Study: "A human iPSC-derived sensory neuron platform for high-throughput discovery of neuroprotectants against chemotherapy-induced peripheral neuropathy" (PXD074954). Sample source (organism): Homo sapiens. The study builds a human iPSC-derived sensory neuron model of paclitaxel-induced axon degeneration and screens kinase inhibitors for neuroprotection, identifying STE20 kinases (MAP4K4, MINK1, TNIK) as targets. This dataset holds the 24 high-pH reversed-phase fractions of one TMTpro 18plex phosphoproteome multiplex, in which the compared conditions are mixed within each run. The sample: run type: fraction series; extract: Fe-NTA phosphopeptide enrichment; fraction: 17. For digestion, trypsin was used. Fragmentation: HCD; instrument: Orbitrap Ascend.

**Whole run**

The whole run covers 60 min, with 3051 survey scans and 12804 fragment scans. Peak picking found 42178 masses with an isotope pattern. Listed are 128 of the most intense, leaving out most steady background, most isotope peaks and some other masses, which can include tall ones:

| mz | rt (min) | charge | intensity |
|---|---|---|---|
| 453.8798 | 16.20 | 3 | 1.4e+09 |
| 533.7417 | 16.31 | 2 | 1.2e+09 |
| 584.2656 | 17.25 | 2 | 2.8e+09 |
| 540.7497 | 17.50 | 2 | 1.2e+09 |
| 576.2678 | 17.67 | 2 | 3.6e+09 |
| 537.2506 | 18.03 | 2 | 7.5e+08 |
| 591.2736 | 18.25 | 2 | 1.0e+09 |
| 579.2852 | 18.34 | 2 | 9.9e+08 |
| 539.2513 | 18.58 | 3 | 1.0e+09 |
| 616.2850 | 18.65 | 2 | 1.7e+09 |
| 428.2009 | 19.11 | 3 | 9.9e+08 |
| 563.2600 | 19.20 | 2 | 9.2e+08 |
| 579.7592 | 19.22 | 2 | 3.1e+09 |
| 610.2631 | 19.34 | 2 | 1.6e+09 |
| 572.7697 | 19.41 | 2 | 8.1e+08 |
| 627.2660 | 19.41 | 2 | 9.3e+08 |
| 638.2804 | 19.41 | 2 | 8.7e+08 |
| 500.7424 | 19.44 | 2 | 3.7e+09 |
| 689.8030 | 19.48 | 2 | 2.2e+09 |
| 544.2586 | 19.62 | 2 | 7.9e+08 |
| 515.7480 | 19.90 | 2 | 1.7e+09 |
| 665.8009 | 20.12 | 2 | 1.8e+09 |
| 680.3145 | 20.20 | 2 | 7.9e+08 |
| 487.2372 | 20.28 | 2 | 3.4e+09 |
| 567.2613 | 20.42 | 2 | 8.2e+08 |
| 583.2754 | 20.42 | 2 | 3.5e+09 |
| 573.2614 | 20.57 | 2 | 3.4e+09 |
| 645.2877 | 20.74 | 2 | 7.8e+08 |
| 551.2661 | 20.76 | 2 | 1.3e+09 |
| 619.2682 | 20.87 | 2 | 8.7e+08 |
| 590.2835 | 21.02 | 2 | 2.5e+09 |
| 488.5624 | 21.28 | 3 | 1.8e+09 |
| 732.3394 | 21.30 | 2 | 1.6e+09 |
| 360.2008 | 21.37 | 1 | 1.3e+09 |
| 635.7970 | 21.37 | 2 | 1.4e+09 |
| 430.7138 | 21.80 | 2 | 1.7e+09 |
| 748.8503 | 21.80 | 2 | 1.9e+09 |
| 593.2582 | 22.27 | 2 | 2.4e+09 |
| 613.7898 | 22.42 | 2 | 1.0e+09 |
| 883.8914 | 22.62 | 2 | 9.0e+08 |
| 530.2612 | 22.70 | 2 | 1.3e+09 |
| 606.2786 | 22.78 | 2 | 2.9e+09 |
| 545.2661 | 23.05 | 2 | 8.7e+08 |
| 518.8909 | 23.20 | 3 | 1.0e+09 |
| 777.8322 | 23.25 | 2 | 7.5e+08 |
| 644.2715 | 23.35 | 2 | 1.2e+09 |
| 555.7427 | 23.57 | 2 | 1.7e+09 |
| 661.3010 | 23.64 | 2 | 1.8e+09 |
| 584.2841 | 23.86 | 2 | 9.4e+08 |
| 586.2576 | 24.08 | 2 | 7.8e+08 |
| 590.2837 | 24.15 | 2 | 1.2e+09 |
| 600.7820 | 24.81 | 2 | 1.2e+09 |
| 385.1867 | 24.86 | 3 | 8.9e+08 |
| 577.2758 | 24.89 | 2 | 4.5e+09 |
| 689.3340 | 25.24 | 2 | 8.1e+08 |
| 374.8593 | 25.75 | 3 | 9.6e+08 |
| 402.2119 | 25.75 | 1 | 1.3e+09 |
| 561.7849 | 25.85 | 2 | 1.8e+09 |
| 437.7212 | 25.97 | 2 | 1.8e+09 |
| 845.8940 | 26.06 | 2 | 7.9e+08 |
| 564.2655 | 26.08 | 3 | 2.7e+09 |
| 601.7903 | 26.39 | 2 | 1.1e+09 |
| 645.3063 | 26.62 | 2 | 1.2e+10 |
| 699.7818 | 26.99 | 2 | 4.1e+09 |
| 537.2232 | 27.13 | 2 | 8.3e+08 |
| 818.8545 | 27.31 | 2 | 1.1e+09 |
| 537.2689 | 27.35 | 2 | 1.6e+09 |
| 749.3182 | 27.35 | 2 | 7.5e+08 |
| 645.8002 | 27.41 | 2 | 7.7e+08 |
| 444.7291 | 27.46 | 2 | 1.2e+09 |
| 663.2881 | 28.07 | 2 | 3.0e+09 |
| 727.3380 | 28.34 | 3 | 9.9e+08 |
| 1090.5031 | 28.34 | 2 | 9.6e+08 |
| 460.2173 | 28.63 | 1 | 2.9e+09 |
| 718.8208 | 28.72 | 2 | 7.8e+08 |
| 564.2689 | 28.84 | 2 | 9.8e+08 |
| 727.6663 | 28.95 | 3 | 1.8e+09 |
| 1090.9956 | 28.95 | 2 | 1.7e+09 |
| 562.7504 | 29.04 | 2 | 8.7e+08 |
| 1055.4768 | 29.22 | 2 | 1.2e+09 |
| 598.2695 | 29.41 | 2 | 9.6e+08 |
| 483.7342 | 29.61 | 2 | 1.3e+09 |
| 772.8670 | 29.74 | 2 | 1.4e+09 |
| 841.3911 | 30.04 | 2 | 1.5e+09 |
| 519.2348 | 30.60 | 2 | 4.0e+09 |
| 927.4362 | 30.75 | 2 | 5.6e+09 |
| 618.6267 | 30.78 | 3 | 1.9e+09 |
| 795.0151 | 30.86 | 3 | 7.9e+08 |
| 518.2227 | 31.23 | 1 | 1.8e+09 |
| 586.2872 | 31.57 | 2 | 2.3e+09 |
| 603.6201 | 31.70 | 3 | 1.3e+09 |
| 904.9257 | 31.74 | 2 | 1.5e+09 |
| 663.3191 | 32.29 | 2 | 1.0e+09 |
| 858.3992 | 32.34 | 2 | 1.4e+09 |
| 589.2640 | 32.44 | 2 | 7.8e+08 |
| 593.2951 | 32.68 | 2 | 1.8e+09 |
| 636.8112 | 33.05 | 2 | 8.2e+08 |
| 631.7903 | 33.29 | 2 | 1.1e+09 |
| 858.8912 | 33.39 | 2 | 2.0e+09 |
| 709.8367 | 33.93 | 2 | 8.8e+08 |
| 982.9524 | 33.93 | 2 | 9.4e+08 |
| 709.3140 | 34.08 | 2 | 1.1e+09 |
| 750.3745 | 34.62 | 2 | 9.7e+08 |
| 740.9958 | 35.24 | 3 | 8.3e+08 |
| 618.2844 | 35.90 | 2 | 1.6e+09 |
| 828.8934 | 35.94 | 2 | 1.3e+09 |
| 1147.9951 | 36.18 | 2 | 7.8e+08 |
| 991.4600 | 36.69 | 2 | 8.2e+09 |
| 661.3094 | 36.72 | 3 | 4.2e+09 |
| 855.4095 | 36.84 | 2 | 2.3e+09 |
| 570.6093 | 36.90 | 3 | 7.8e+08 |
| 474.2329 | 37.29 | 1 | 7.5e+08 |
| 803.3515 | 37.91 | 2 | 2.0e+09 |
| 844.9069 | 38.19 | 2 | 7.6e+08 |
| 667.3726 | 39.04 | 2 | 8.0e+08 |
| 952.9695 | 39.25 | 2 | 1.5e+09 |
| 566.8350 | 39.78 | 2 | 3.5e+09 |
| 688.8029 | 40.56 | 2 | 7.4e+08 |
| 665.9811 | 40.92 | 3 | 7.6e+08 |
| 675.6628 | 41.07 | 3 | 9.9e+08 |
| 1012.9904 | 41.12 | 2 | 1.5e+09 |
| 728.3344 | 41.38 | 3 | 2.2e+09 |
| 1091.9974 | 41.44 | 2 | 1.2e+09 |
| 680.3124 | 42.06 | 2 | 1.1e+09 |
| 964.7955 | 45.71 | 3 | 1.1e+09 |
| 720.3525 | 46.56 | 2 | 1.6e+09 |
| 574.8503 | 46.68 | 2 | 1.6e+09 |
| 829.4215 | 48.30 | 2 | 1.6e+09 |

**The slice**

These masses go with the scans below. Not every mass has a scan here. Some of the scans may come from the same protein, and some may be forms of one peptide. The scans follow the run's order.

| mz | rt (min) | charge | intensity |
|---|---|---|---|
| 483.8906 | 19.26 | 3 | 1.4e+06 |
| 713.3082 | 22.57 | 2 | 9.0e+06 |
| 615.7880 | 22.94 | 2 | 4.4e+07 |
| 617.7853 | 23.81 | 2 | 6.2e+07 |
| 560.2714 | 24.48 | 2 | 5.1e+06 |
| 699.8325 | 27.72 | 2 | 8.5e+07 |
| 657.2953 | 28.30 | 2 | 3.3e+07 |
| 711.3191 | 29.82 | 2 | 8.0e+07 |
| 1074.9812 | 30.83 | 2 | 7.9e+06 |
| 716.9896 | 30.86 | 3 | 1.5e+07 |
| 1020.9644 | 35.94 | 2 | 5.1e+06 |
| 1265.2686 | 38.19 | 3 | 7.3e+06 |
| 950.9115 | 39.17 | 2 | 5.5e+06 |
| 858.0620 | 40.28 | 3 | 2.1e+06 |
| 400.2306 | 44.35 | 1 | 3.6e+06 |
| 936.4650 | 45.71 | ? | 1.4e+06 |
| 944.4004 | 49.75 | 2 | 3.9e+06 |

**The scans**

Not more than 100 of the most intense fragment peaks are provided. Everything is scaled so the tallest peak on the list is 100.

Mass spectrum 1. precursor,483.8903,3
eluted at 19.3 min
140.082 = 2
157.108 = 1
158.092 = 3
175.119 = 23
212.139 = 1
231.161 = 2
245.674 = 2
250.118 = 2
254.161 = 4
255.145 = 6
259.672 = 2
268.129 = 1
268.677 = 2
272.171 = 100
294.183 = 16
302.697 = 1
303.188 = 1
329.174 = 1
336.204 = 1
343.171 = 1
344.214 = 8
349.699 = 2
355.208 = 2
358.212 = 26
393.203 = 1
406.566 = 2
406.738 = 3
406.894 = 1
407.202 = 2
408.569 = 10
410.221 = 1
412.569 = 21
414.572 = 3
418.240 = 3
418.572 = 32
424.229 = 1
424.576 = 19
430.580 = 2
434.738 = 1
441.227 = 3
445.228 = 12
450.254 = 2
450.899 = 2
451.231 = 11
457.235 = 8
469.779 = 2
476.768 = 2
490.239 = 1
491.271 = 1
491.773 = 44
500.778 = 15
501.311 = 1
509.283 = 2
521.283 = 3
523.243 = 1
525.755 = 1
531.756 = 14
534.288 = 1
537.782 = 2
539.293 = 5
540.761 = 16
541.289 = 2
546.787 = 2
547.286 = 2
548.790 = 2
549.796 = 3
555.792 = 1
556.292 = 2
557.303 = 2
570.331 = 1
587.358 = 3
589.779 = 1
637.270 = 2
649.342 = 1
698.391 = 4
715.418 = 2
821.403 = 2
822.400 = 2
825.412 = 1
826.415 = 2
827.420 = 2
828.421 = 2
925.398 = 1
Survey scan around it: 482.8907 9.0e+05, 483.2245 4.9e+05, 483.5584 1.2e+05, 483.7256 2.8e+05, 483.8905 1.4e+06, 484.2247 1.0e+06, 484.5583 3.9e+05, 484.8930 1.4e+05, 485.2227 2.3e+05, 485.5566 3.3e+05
Top candidate: [TMTpro]-RGS[Phospho]QPST[Phospho]PR (95%)
Protein: RNA-binding E3 ubiquitin-protein ligase MEX3C (MEX3C, Q5U5Q3)
Fragment annotation:
157.108	y1-18
158.092	y1-17
175.119	y1
231.161	b1(2+)
254.161	y2-18
255.145	y2-17
259.672	b2(2+)
272.171	y2
294.183	b3-98(2+)
343.171	b3(2+)
355.208	y3-98
358.212	b4-98(2+)
406.738	b5-98(2+)
407.202	b4(2+)
450.254	b6-98(2+)
451.231	prec-98(3+)
490.239	b6-18(2+)
501.311	b2-17
539.293	y5-98
540.761	b7-98(2+)
587.358	b3-98
637.270	y5
715.418	b4-98

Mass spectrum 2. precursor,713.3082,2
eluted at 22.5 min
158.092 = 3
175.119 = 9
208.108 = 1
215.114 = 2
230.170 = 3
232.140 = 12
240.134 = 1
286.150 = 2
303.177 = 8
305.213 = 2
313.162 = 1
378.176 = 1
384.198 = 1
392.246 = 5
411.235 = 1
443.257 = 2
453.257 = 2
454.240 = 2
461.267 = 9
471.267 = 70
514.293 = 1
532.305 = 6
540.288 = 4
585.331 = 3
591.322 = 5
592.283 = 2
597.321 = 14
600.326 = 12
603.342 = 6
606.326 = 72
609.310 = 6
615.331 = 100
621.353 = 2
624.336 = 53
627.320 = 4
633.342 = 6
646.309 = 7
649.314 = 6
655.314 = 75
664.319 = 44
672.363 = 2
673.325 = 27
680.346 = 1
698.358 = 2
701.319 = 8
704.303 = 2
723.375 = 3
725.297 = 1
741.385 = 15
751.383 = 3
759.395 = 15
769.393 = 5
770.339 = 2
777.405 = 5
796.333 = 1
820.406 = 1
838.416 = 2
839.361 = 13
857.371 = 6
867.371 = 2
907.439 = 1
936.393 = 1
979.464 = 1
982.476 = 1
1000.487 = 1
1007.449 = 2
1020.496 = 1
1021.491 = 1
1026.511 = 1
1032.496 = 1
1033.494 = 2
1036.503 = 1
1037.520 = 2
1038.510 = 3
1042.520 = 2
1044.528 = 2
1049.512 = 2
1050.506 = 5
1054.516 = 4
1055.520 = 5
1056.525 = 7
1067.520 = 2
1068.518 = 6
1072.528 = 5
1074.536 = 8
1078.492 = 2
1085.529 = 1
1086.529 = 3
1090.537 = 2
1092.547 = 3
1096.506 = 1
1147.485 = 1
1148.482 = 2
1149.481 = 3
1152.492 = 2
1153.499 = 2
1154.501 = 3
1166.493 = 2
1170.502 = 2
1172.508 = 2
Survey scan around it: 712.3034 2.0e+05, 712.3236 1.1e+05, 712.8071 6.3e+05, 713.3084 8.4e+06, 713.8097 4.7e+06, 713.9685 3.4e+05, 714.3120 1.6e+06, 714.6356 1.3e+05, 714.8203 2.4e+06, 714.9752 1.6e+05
Top candidate: [TMTpro]-SS[Phospho]AASS[Phospho]PAAGR (90%); or [TMTpro]-SS[Phospho]AAS[Phospho]SPAAGR (5%)
Protein: Transcription factor SOX-4 (SOX4, Q06945)
Fragment annotation (best match):
158.092	y1-17
175.119	y1
215.114	y2-17
232.140	y2
240.134	internal-PAA
286.150	y3-17
303.177	y3
305.213	whole tag
392.246	b1
454.240	y5-17
461.267	b2-98
471.267	y5
532.305	b3-98
540.288	y6-98
603.342	b4-98
627.320	y7-98
664.319	prec-98(2+)
673.325	a4
698.358	y8-98
701.319	b4
704.303	prec-18(2+)
725.297	y7
769.393	y9-98
770.339	b5-18
796.333	y8
857.371	b6-98
867.371	y9
936.393	y10-98
1096.506	b9-98

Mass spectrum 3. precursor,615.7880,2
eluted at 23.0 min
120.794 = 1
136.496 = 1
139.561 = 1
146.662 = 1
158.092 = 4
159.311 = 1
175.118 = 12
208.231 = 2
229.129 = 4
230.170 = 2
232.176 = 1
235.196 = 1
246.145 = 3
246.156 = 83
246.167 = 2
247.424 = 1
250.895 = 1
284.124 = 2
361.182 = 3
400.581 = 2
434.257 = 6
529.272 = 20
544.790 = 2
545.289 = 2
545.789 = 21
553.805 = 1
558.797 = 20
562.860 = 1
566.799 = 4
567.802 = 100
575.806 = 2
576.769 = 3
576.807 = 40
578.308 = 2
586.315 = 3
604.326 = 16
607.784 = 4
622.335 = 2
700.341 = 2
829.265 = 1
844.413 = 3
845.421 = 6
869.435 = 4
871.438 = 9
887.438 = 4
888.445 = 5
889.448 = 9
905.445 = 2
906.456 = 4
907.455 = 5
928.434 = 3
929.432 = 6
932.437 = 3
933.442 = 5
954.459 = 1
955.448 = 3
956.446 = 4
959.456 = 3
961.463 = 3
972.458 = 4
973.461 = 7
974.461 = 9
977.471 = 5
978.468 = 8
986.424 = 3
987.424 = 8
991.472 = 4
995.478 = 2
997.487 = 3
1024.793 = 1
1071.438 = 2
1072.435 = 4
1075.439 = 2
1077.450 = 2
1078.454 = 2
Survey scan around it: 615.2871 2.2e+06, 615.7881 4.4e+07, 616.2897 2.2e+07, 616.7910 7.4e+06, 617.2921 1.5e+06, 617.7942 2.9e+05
Top candidate: [TMTpro]-ETS[Phospho]PADAR (85%); or [TMTpro]-ET[Phospho]SPADAR (15%)
Protein: Rho guanine nucleotide exchange factor 1 (ARHGEF1, Q92888)
Fragment annotation (best match):
158.092	y1-17
175.118	y1
229.129	y2-17
246.156	y2
284.124	internal-PAD
361.182	y3
434.257	b1
529.272	y5
566.799	prec-98(2+)
604.326	b3-98
887.438	b6-98

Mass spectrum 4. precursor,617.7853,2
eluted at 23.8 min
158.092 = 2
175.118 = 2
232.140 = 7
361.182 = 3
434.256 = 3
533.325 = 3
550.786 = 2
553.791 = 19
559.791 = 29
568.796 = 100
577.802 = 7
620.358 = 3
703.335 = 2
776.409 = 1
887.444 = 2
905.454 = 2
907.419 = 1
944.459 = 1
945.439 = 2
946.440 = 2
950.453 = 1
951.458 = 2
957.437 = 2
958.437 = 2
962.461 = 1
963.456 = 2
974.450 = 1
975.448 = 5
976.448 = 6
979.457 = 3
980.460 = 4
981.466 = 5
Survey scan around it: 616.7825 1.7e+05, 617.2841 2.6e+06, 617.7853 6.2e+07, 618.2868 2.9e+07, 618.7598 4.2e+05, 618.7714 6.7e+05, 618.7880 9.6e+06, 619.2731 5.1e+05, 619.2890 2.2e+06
Top candidate: [TMTpro]-EVSS[Phospho]SEGR (50%); or [TMTpro]-EVSSS[Phospho]EGR (45%)
Protein: Ras-related protein Rap-2a (RAP2A, P10114)
Fragment annotation (best match):
158.092	y1-17
175.118	y1
232.140	y2
361.182	y3
434.256	b1
533.325	b2
568.796	prec-98(2+)
620.358	b3
703.335	y7-98
776.409	b5-98
905.454	b6-98

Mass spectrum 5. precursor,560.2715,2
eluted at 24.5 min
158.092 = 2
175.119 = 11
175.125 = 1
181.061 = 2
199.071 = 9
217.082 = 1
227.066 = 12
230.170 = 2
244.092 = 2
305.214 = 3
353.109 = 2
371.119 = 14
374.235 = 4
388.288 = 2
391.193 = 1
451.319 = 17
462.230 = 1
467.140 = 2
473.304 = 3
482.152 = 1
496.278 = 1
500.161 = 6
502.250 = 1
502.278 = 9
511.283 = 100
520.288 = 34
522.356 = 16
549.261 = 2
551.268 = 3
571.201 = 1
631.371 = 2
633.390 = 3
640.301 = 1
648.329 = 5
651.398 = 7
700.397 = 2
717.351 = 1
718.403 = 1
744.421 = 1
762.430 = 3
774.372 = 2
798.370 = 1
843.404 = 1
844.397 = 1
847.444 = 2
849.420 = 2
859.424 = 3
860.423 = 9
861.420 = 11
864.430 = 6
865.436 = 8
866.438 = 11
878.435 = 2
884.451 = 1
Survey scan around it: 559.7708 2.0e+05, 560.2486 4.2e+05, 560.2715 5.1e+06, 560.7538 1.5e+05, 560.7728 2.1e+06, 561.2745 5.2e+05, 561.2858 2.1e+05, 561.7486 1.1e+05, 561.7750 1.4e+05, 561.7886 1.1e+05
Top candidate: [TMTpro]-S[Phospho]VSATDR (99%)
Protein: Protocadherin-16 (DCHS1, Q96JQ0) (or a close relative)
Fragment annotation:
158.092	y1-17
175.119	y1
305.214	whole tag
391.193	y3
462.230	y4
473.304	b2-98
511.283	prec-98(2+)
549.261	y5
551.268	prec-18(2+)
631.371	b4-98
640.301	b3-18
648.329	y6
847.444	b6-98

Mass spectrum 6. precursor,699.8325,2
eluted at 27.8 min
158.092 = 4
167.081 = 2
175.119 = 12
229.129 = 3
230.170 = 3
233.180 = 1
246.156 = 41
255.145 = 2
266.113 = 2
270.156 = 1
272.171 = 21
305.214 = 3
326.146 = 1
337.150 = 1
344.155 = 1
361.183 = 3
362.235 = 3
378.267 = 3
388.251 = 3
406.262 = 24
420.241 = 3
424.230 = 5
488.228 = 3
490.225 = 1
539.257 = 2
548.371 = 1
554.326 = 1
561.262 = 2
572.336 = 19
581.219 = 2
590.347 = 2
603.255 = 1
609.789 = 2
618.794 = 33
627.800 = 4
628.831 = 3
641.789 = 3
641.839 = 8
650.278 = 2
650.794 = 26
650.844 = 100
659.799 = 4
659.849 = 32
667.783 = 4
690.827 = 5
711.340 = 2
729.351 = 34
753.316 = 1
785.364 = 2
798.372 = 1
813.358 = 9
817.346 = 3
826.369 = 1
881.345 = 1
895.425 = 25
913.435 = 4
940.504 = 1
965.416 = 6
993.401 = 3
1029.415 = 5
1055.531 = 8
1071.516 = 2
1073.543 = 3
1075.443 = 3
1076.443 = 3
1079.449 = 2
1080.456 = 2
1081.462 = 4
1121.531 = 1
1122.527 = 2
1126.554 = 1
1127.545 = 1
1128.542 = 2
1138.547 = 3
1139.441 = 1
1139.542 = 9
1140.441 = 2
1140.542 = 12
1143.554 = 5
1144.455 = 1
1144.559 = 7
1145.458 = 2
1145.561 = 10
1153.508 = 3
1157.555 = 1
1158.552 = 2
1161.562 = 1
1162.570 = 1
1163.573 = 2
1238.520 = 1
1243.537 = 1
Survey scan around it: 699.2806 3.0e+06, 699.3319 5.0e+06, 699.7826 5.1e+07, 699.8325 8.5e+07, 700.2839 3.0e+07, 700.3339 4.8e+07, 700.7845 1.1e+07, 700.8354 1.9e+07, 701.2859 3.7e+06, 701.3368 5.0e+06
Top candidate: [TMTpro]-TPS[Phospho]PAAEDAR (99%)
Protein: Symplekin (SYMPK, Q92797)
Fragment annotation:
158.092	y1-17
175.119	y1
229.129	y2-17
246.156	y2
305.214	whole tag
344.155	y3-17
361.183	y3
378.267	a1
406.262	b1
490.225	y4
561.262	y5
572.336	b3-98
650.844	prec-98(2+)
690.827	prec-18(2+)
711.340	y7-18
729.351	y7
798.372	y8-98
895.425	y9-98
940.504	b7-98
993.401	y9
1055.531	b8-98
1153.508	b8

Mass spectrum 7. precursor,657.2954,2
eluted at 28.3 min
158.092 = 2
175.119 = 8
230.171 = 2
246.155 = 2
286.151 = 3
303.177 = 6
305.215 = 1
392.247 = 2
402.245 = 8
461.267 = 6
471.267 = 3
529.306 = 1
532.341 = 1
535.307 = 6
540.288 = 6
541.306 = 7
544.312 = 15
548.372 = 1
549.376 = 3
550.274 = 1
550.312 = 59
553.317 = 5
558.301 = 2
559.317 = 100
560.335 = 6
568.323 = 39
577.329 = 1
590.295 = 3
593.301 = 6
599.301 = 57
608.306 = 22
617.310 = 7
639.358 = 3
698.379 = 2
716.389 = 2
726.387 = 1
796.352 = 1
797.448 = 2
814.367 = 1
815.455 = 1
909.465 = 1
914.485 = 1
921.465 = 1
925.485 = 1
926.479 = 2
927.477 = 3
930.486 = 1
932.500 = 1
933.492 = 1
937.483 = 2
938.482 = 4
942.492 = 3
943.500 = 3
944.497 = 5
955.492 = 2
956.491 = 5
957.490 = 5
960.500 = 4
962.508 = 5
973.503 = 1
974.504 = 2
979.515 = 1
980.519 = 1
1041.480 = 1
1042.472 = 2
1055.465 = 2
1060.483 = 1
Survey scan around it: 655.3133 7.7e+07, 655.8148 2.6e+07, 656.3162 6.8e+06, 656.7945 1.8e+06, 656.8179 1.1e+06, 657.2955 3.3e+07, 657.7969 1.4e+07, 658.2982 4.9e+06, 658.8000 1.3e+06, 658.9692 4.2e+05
Top candidate: [TMTpro]-SS[Phospho]VSS[Phospho]VGAR (75%); or [TMTpro]-SS[Phospho]VS[Phospho]SVGAR (20%)
Protein: FERM domain-containing protein 8 (FRMD8, Q9BZ67) (or a close relative)
Fragment annotation (best match):
158.092	y1-17
175.119	y1
246.155	y2
286.151	y3-17
303.177	y3
305.215	whole tag
392.247	b1
402.245	y4
461.267	b2-98
471.267	y5-98
558.301	y6-98
560.335	b3-98
608.306	prec-98(2+)
814.367	b5-98

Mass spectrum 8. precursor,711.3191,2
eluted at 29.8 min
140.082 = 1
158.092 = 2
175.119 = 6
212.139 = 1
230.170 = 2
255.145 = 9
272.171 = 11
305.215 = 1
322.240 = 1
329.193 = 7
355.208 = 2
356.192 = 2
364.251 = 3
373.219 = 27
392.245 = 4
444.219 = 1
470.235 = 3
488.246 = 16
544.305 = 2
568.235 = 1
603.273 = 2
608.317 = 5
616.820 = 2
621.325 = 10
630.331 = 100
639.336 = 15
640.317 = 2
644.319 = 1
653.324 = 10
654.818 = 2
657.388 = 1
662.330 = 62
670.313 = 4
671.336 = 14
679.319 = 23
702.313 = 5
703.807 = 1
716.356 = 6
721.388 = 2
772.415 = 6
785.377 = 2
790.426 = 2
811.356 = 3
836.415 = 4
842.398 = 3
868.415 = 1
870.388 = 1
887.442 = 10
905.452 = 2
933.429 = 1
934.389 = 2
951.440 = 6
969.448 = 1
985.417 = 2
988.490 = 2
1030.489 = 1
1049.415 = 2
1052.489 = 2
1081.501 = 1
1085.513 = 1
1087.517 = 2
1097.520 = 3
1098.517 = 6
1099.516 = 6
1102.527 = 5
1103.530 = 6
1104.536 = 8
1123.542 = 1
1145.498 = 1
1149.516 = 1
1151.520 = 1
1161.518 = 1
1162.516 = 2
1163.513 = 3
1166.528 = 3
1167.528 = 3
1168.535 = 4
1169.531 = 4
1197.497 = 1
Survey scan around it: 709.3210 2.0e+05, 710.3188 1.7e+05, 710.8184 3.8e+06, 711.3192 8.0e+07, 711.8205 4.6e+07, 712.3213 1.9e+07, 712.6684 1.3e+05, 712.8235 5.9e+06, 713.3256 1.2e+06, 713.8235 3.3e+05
Top candidate: [TMTpro]-SM[Oxidation]S[Phospho]IDDTPR (98%)
Protein: Dedicator of cytokinesis protein 7 (DOCK7, Q96N67)
Fragment annotation:
158.092	y1-17
175.119	y1
255.145	y2-17
272.171	y2
305.215	whole tag
355.208	y3-18
356.192	y3-17
364.251	a1
373.219	y3
392.245	b1
470.235	y4-18
488.246	y4
603.273	y5
662.330	prec-98(2+)
679.319	prec-64(2+)
702.313	prec-18(2+)
716.356	y6
721.388	b4-98
785.377	y7-98
836.415	b5-98
870.388	b5-64
934.389	b5
951.440	b6-98
985.417	b6-64
1049.415	b6
1052.489	b7-98

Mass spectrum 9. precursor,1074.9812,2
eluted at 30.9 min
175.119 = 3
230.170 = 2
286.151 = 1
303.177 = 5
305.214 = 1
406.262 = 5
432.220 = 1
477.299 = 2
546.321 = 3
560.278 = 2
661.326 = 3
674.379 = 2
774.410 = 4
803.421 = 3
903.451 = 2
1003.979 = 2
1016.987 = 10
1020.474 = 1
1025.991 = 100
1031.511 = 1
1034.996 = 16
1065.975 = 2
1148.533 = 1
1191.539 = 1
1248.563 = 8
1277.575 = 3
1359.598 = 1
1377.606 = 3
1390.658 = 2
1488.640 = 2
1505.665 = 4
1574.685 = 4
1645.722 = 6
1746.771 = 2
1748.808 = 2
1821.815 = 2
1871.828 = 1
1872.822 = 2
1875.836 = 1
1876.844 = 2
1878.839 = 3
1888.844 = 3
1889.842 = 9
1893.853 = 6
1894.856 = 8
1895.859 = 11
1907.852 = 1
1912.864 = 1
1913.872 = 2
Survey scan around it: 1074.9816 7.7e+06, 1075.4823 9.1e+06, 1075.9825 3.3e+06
Top candidate: [TMTpro]-TAS[Phospho]QEGC[Carbamidomethyl]QELTQEQR (99%)
Protein: Peroxisomal ATPase PEX1 (PEX1, O43933)
Fragment annotation:
175.119	y1
286.151	y2-17
303.177	y2
305.214	whole tag
406.262	b1
432.220	y3
477.299	b2
546.321	b3-98
560.278	y4
661.326	y5
674.379	b4-98
774.410	y6
803.421	b5-98
903.451	y7
1020.474	b7-98
1025.991	prec-98(2+)
1031.511	y8
1065.975	prec-18(2+)
1148.533	b8-98
1191.539	y9
1248.563	y10
1277.575	b9-98
1359.598	y11-18
1377.606	y11
1390.658	b10-98
1488.640	b10
1505.665	y12
1574.685	y13-98
1645.722	y14-98
1748.808	b13-98

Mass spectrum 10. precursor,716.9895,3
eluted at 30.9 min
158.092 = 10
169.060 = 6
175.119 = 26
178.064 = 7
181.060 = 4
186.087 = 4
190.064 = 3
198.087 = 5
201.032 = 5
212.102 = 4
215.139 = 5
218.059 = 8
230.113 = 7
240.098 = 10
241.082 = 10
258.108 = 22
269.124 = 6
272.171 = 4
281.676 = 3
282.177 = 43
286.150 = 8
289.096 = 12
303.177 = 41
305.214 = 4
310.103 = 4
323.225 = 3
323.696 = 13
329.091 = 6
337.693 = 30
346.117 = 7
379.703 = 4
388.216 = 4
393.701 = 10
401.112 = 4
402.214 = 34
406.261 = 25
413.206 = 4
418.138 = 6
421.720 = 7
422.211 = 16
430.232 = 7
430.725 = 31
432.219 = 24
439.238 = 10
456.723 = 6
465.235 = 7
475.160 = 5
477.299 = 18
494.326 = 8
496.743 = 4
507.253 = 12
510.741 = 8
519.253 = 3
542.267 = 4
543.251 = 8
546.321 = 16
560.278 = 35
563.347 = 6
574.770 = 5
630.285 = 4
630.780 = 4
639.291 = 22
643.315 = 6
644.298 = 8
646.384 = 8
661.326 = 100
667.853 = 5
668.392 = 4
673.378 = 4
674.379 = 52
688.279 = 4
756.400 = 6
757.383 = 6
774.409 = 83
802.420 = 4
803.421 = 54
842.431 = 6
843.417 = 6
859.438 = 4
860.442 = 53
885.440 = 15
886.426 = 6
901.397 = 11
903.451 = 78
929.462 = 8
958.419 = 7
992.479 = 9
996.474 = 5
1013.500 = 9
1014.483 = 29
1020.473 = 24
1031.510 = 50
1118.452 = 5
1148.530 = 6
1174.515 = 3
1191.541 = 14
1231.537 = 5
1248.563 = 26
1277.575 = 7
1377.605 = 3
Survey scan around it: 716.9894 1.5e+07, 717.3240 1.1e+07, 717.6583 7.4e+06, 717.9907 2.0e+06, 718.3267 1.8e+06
Same neutral mass as scan 9, in a different charge state and at about the same time. Shared peaks include scan 9's y4, y5, y6, y7, y8, y9, y10 and y11.
Top candidate: [TMTpro]-TAS[Phospho]QEGC[Carbamidomethyl]QELTQEQR (99%)
Protein: Peroxisomal ATPase PEX1 (PEX1, O43933)
Fragment annotation:
158.092	y1-17
175.119	y1
190.064	internal-GC[Carbamidomethyl]-28
212.102	internal-TQ-18
215.139	internal-LT
218.059	internal-GC[Carbamidomethyl]
230.113	internal-TQ
240.098	internal-QE-18
258.108	internal-QE
286.150	y2-17
289.096	internal-C[Carbamidomethyl]Q
303.177	y2
305.214	whole tag
346.117	internal-GC[Carbamidomethyl]Q
406.261	b1
418.138	internal-C[Carbamidomethyl]QE
432.219	y3
475.160	internal-QEGC[Carbamidomethyl]
477.299	b2
507.253	y8-18(2+)
542.267	y4-18
543.251	y4-17
546.321	b3-98
560.278	y4
643.315	y5-18
644.298	b3
661.326	y5
674.379	b4-98
756.400	y6-18
757.383	y6-17
774.409	y6
803.421	b5-98
860.442	b6-98
885.440	y7-18
886.426	y7-17
901.397	b5
903.451	y7
958.419	b6
1013.500	y8-18
1014.483	y8-17
1020.473	b7-98
1031.510	y8
1118.452	b7
1148.530	b8-98
1174.515	y9-17
1191.541	y9
1231.537	y10-17
1248.563	y10
1277.575	b9-98
1377.605	y11

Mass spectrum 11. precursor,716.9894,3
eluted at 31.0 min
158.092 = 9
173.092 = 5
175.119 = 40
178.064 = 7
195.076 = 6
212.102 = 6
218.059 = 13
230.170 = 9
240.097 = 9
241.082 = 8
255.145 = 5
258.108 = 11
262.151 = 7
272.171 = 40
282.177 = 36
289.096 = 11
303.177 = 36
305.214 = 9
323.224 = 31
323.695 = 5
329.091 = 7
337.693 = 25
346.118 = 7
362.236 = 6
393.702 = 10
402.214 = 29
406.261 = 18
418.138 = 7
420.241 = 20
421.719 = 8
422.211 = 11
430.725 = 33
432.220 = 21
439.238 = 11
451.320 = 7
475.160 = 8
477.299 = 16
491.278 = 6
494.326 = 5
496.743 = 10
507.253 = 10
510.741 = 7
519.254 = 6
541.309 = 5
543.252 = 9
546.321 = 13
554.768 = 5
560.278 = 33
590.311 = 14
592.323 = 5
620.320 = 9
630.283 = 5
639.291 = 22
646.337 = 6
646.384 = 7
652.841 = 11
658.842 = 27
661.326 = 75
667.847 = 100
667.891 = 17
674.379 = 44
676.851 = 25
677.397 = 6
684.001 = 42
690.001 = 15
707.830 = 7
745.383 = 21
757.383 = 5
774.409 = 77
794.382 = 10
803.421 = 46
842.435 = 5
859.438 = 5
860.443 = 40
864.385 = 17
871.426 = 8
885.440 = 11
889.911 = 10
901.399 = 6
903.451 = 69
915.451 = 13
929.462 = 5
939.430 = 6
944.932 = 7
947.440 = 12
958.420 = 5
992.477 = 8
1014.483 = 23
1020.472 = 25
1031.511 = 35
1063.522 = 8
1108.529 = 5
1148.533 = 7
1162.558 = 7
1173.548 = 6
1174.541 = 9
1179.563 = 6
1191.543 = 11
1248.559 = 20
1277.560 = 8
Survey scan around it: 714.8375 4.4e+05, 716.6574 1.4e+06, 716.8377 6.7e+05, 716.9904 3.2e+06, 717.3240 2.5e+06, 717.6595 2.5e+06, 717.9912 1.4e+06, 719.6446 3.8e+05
The same precursor as scan 10 and at about the same time. Recurring here: that scan's y3, y4, y5, y6, y7, y8, y9 and y10.
Top candidate: [TMTpro]-TAS[Phospho]QEGC[Carbamidomethyl]QELTQEQR (99%)
Protein: Peroxisomal ATPase PEX1 (PEX1, O43933)
Fragment annotation:
158.092	y1-17
175.119	y1
218.059	internal-GC[Carbamidomethyl]
240.097	internal-QE-18
258.108	internal-QE
289.096	internal-C[Carbamidomethyl]Q
303.177	y2
305.214	whole tag
346.118	internal-GC[Carbamidomethyl]Q
406.261	b1
418.138	internal-C[Carbamidomethyl]QE
432.220	y3
475.160	internal-QEGC[Carbamidomethyl]
477.299	b2
507.253	y8-18(2+)
543.252	y4-17
546.321	b3-98
560.278	y4
661.326	y5
674.379	b4-98
757.383	y6-17
774.409	y6
803.421	b5-98
860.443	b6-98
885.440	y7-18
901.399	b5
903.451	y7
958.420	b6
1014.483	y8-17
1020.472	b7-98
1031.511	y8
1148.533	b8-98
1191.543	y9
1248.559	y10

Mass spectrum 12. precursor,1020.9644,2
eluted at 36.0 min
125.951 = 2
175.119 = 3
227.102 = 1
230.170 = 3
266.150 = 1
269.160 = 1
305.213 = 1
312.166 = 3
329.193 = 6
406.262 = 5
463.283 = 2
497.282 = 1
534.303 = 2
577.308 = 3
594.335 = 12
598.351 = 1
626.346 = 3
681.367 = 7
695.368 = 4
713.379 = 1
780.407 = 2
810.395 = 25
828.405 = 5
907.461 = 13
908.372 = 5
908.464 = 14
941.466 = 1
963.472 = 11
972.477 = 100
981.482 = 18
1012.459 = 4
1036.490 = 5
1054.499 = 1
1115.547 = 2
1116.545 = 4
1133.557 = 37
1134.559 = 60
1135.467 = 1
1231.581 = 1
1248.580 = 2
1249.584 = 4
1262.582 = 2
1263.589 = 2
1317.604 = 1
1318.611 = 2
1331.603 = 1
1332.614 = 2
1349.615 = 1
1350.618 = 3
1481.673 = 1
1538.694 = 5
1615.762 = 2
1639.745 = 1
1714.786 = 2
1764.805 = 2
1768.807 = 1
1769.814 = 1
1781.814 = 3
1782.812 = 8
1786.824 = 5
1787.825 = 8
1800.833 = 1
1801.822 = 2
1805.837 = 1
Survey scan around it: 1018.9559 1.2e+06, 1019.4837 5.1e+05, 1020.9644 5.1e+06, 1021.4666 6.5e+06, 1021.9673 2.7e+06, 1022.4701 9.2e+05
Top candidate: [TMTpro]-TGYS[Phospho]DPEPESPPAPGR (99%)
Protein: Lipase maturation factor 1 (LMF1, Q96S06)
Fragment annotation:
175.119	y1
266.150	internal-PPA
305.213	whole tag
312.166	y3-17
329.193	y3
406.262	b1
463.283	b2
497.282	y5
577.308	y6-17
594.335	y6
598.351	a3
626.346	b3
681.367	y7
695.368	b4-98
907.461	y9
908.372	b5
908.464	y9 isotope
1012.459	prec-17(2+)
1115.547	y11-18
1133.557	y11
1248.580	y12
1262.582	b9-98
1263.589	b9-98 isotope
1317.604	y13-98
1349.615	b10-98

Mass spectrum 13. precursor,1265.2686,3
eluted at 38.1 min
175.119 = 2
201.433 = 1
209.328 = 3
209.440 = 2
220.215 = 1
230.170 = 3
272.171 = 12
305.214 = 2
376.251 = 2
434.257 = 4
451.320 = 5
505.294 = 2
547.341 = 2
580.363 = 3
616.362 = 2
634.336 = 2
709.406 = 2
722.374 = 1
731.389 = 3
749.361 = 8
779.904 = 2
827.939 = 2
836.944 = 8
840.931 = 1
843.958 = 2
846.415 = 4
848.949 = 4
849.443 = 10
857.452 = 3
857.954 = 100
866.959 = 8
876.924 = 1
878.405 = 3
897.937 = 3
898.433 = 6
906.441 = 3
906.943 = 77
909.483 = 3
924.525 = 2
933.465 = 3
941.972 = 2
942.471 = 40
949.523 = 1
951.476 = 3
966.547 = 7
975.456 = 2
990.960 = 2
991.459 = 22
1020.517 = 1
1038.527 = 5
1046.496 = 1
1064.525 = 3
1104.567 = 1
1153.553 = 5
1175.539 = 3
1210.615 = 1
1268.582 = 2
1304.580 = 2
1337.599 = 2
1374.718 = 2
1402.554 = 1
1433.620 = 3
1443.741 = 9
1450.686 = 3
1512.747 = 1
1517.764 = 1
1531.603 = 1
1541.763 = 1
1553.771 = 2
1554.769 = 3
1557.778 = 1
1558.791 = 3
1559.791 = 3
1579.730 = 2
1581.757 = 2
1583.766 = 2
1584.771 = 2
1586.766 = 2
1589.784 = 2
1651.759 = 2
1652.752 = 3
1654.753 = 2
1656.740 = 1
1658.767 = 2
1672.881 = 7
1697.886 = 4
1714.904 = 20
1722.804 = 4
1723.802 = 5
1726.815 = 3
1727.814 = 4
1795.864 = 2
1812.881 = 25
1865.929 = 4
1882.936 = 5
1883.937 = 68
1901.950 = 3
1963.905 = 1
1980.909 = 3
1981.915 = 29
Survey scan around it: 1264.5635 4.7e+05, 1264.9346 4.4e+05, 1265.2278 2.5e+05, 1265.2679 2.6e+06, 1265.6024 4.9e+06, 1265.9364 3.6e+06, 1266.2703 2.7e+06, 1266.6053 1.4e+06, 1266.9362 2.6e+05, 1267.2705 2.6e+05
Top candidate: no reliable match

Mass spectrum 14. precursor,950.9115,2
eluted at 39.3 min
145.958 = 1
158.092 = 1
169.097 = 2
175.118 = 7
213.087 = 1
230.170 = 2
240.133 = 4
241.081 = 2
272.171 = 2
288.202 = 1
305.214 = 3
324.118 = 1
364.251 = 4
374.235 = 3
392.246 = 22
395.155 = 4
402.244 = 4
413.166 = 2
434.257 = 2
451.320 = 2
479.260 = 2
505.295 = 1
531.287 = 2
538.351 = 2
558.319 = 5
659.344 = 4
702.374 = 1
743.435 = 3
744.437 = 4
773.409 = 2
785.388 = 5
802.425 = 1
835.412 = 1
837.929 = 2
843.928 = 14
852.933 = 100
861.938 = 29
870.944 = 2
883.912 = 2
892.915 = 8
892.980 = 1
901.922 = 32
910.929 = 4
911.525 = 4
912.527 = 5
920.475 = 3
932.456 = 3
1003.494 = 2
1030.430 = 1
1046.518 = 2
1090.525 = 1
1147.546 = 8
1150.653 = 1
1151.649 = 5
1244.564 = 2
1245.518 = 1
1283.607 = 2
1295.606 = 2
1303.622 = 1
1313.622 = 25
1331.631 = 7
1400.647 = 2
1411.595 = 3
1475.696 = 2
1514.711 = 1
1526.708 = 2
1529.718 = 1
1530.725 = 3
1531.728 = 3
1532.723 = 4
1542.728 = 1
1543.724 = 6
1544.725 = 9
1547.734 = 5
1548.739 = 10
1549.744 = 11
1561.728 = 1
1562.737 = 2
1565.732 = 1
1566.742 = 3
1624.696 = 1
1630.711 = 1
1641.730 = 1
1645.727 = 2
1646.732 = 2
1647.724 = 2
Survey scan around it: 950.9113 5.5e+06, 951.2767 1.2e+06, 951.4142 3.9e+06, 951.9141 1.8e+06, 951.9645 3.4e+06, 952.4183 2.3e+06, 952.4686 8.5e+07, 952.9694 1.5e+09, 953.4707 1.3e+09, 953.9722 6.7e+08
Top candidate: [TMTpro]-SPS[Phospho]GSAFGS[Phospho]QENLR (50%); or [TMTpro]-S[Phospho]PSGSAFGS[Phospho]QENLR (45%)
Protein: Dedicator of cytokinesis protein 7 (DOCK7, Q96N67)
Fragment annotation (best match):
158.092	y1-17
175.118	y1
288.202	y2
305.214	whole tag
364.251	a1
392.246	b1
402.244	y3
531.287	y4
558.319	b3-98
659.344	y5
702.374	b5-98
773.409	b6-98
785.388	y7-98
901.922	prec-98(2+)
920.475	b7-98
932.456	y8-98
1003.494	y9-98
1030.430	y8
1090.525	y10-98
1147.546	y11-98
1245.518	y11
1411.595	y13-98

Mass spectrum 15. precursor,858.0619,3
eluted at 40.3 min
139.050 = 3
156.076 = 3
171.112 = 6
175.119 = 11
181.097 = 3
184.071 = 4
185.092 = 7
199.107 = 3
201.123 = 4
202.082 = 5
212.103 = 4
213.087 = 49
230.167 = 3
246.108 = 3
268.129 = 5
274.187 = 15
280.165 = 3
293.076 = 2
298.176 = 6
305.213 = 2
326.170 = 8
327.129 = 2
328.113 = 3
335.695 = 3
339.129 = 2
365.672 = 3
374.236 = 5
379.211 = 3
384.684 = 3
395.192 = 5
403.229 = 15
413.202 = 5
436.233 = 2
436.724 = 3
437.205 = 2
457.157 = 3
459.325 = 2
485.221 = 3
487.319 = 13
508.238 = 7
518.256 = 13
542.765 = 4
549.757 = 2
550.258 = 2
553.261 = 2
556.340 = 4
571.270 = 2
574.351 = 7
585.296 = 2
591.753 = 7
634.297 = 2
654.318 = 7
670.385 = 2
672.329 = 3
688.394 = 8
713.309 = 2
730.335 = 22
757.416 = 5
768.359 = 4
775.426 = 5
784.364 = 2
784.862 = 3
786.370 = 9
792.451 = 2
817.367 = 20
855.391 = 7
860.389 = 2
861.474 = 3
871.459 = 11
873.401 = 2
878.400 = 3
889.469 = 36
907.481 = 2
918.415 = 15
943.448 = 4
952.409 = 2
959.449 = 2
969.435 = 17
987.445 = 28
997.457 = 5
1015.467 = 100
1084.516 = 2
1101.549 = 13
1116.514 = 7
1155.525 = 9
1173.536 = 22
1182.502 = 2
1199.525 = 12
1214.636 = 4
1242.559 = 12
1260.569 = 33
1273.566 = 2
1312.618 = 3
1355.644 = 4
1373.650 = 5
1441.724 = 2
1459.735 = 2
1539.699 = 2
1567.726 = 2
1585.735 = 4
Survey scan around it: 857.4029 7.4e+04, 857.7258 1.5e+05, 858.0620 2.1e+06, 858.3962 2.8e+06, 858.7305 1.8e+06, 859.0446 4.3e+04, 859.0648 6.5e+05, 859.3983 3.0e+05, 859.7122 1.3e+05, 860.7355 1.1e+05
Top candidate: [TMTpro]-S[Phospho]LSNSNPDISGTPTSPDDEVR (99%)
Protein: Dedicator of cytokinesis protein 7 (DOCK7, Q96N67)
Fragment annotation:
171.112	internal-TP-28
175.119	y1
181.097	internal-TP-18
184.071	internal-SN-18
185.092	internal-SP
199.107	internal-TP
201.123	internal-LS
202.082	internal-SN
212.103	internal-NP
213.087	internal-PD
246.108	internal-SGT
274.187	y2
305.213	whole tag
326.170	internal-PDI
327.129	internal-NPD
328.113	internal-PDD
365.672	y6(2+)
403.229	y3
413.202	internal-PDIS
457.157	internal-PDDE
487.319	b2-98
508.238	y9(2+)
518.256	y4
549.757	y10-18(2+)
550.258	y10-18(2+) isotope
571.270	internal-PDISGT
574.351	b3-98
585.296	b2
654.318	b3-18
672.329	b3
688.394	b4-98
713.309	y6-17
730.335	y6
768.359	b4-18
775.426	b5-98
784.364	y15-18(2+)
784.862	y15-17(2+)
786.370	b4
817.367	y7
855.391	b5-18
873.401	b5
889.469	b6-98
918.415	y8
959.449	a6
969.435	b6-18
987.445	b6
997.457	y9-18
1015.467	y9
1101.549	b8-98
1116.514	y10
1155.525	y11-18
1173.536	y11
1182.502	b8-17
1199.525	b8
1214.636	b9-98
1242.559	y12-18
1260.569	y12
1312.618	b9
1355.644	y13-18
1373.650	y13
1459.735	b12-98
1539.699	b12-18
1567.726	y15-18
1585.735	y15

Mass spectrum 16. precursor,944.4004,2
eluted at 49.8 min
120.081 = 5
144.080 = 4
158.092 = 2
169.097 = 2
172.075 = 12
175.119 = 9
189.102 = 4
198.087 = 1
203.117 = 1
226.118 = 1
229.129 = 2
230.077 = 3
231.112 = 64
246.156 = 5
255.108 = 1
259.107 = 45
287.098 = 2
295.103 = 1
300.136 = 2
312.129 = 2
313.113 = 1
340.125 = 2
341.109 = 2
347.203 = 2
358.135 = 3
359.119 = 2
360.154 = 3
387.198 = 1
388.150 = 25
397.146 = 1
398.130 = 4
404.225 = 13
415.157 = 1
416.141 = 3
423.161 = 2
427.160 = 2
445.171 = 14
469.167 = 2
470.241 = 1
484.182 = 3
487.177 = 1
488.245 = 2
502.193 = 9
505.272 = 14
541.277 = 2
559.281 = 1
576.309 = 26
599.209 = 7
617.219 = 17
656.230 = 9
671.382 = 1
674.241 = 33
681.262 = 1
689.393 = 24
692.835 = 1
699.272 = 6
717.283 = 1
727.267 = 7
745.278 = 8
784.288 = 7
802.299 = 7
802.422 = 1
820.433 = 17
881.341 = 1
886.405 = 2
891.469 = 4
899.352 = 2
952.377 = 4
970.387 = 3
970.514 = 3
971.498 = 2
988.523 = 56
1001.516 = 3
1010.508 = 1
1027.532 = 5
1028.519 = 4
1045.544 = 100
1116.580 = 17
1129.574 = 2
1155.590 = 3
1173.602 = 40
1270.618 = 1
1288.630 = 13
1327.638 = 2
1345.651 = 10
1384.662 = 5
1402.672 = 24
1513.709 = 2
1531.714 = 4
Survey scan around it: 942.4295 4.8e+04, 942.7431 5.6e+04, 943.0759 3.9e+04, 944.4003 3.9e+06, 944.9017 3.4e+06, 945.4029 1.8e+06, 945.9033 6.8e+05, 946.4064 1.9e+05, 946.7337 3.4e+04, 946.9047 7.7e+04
Top candidate: [Acetyl]-S[Phospho]FEGGDGAGPAMLATGTAR (99%)
Protein: Isoform 3 of Proline-rich AKT1 substrate 1 (AKT1S1, Q96B36-3)
Fragment annotation:
120.081	immonium F
158.092	y1-17
169.097	internal-PA
175.119	y1
226.118	internal-AGP
229.129	y2-17
230.077	internal-GGD
246.156	y2
259.107	b2-98
287.098	internal-GGDG
300.136	internal-PAM
347.203	y3
359.119	internal-EGGD
387.198	y4-17
388.150	b3-98
404.225	y4
445.171	b4-98
488.245	y5-17
502.193	b5-98
505.272	y5
559.281	y6-17
576.309	y6
617.219	b6-98
671.382	y7-18
674.241	b7-98
689.393	y7
692.835	y16-18(2+)
745.278	b8-98
802.299	b9-98
802.422	y8-18
820.433	y8
891.469	y9
899.352	b10-98
970.387	b11-98
970.514	y10-18
971.498	y10-17
988.523	y10
1027.532	y11-18
1028.519	y11-17
1045.544	y11
1116.580	y12
1155.590	y13-18
1173.602	y13
1270.618	y14-18
1288.630	y14
1327.638	y15-18
1345.651	y15
1384.662	y16-18
1402.672	y16
1513.709	y17-18
1531.714	y17

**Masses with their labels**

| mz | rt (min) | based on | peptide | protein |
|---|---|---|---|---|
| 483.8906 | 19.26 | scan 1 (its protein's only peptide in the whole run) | [TMTpro]-RGS[Phospho]QPST[Phospho]PR | MEX3C (rests on one peptide) |
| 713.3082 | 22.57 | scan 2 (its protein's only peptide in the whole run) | [TMTpro]-SS[Phospho]AASS[Phospho]PAAGR (site uncertain) | SOX4 (rests on one peptide) |
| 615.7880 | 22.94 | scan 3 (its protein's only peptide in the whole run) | [TMTpro]-ETS[Phospho]PADAR (site uncertain) | ARHGEF1 (rests on one peptide) |
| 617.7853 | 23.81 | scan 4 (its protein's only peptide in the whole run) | [TMTpro]-EVSS[Phospho]SEGR (site uncertain) | RAP2A (rests on one peptide) |
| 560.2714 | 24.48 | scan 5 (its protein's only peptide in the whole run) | [TMTpro]-S[Phospho]VSATDR | DCHS1 (or a close relative) (rests on one peptide) |
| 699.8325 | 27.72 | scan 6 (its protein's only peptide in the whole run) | [TMTpro]-TPS[Phospho]PAAEDAR | SYMPK (rests on one peptide) |
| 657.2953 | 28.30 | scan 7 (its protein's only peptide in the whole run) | [TMTpro]-SS[Phospho]VSS[Phospho]VGAR (site uncertain) | FRMD8 (or a close relative) (rests on one peptide) |
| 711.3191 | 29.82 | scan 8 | [TMTpro]-SM[Oxidation]S[Phospho]IDDTPR | DOCK7 |
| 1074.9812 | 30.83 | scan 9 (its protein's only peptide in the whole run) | [TMTpro]-TAS[Phospho]QEGC[Carbamidomethyl]QELTQEQR | PEX1 (rests on one peptide) |
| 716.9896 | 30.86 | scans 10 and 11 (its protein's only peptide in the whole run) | [TMTpro]-TAS[Phospho]QEGC[Carbamidomethyl]QELTQEQR | PEX1 (rests on one peptide) |
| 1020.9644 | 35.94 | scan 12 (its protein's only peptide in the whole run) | [TMTpro]-TGYS[Phospho]DPEPESPPAPGR | LMF1 (rests on one peptide) |
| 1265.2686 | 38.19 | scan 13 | unknown | - |
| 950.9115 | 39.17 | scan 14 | [TMTpro]-SPS[Phospho]GSAFGS[Phospho]QENLR (site uncertain) | DOCK7 |
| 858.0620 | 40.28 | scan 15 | [TMTpro]-S[Phospho]LSNSNPDISGTPTSPDDEVR | DOCK7 |
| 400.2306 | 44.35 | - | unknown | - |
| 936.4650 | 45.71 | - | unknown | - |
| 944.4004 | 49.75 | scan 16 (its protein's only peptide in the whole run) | [Acetyl]-S[Phospho]FEGGDGAGPAMLATGTAR | AKT1S1 (rests on one peptide) |

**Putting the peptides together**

- Scans 8, 14 and 15: 3 peptides of Dedicator of cytokinesis protein 7 (DOCK7, Q96N67). These scans cover residues 180-188, 896-916 and 1430-1443 of its 2140 residues.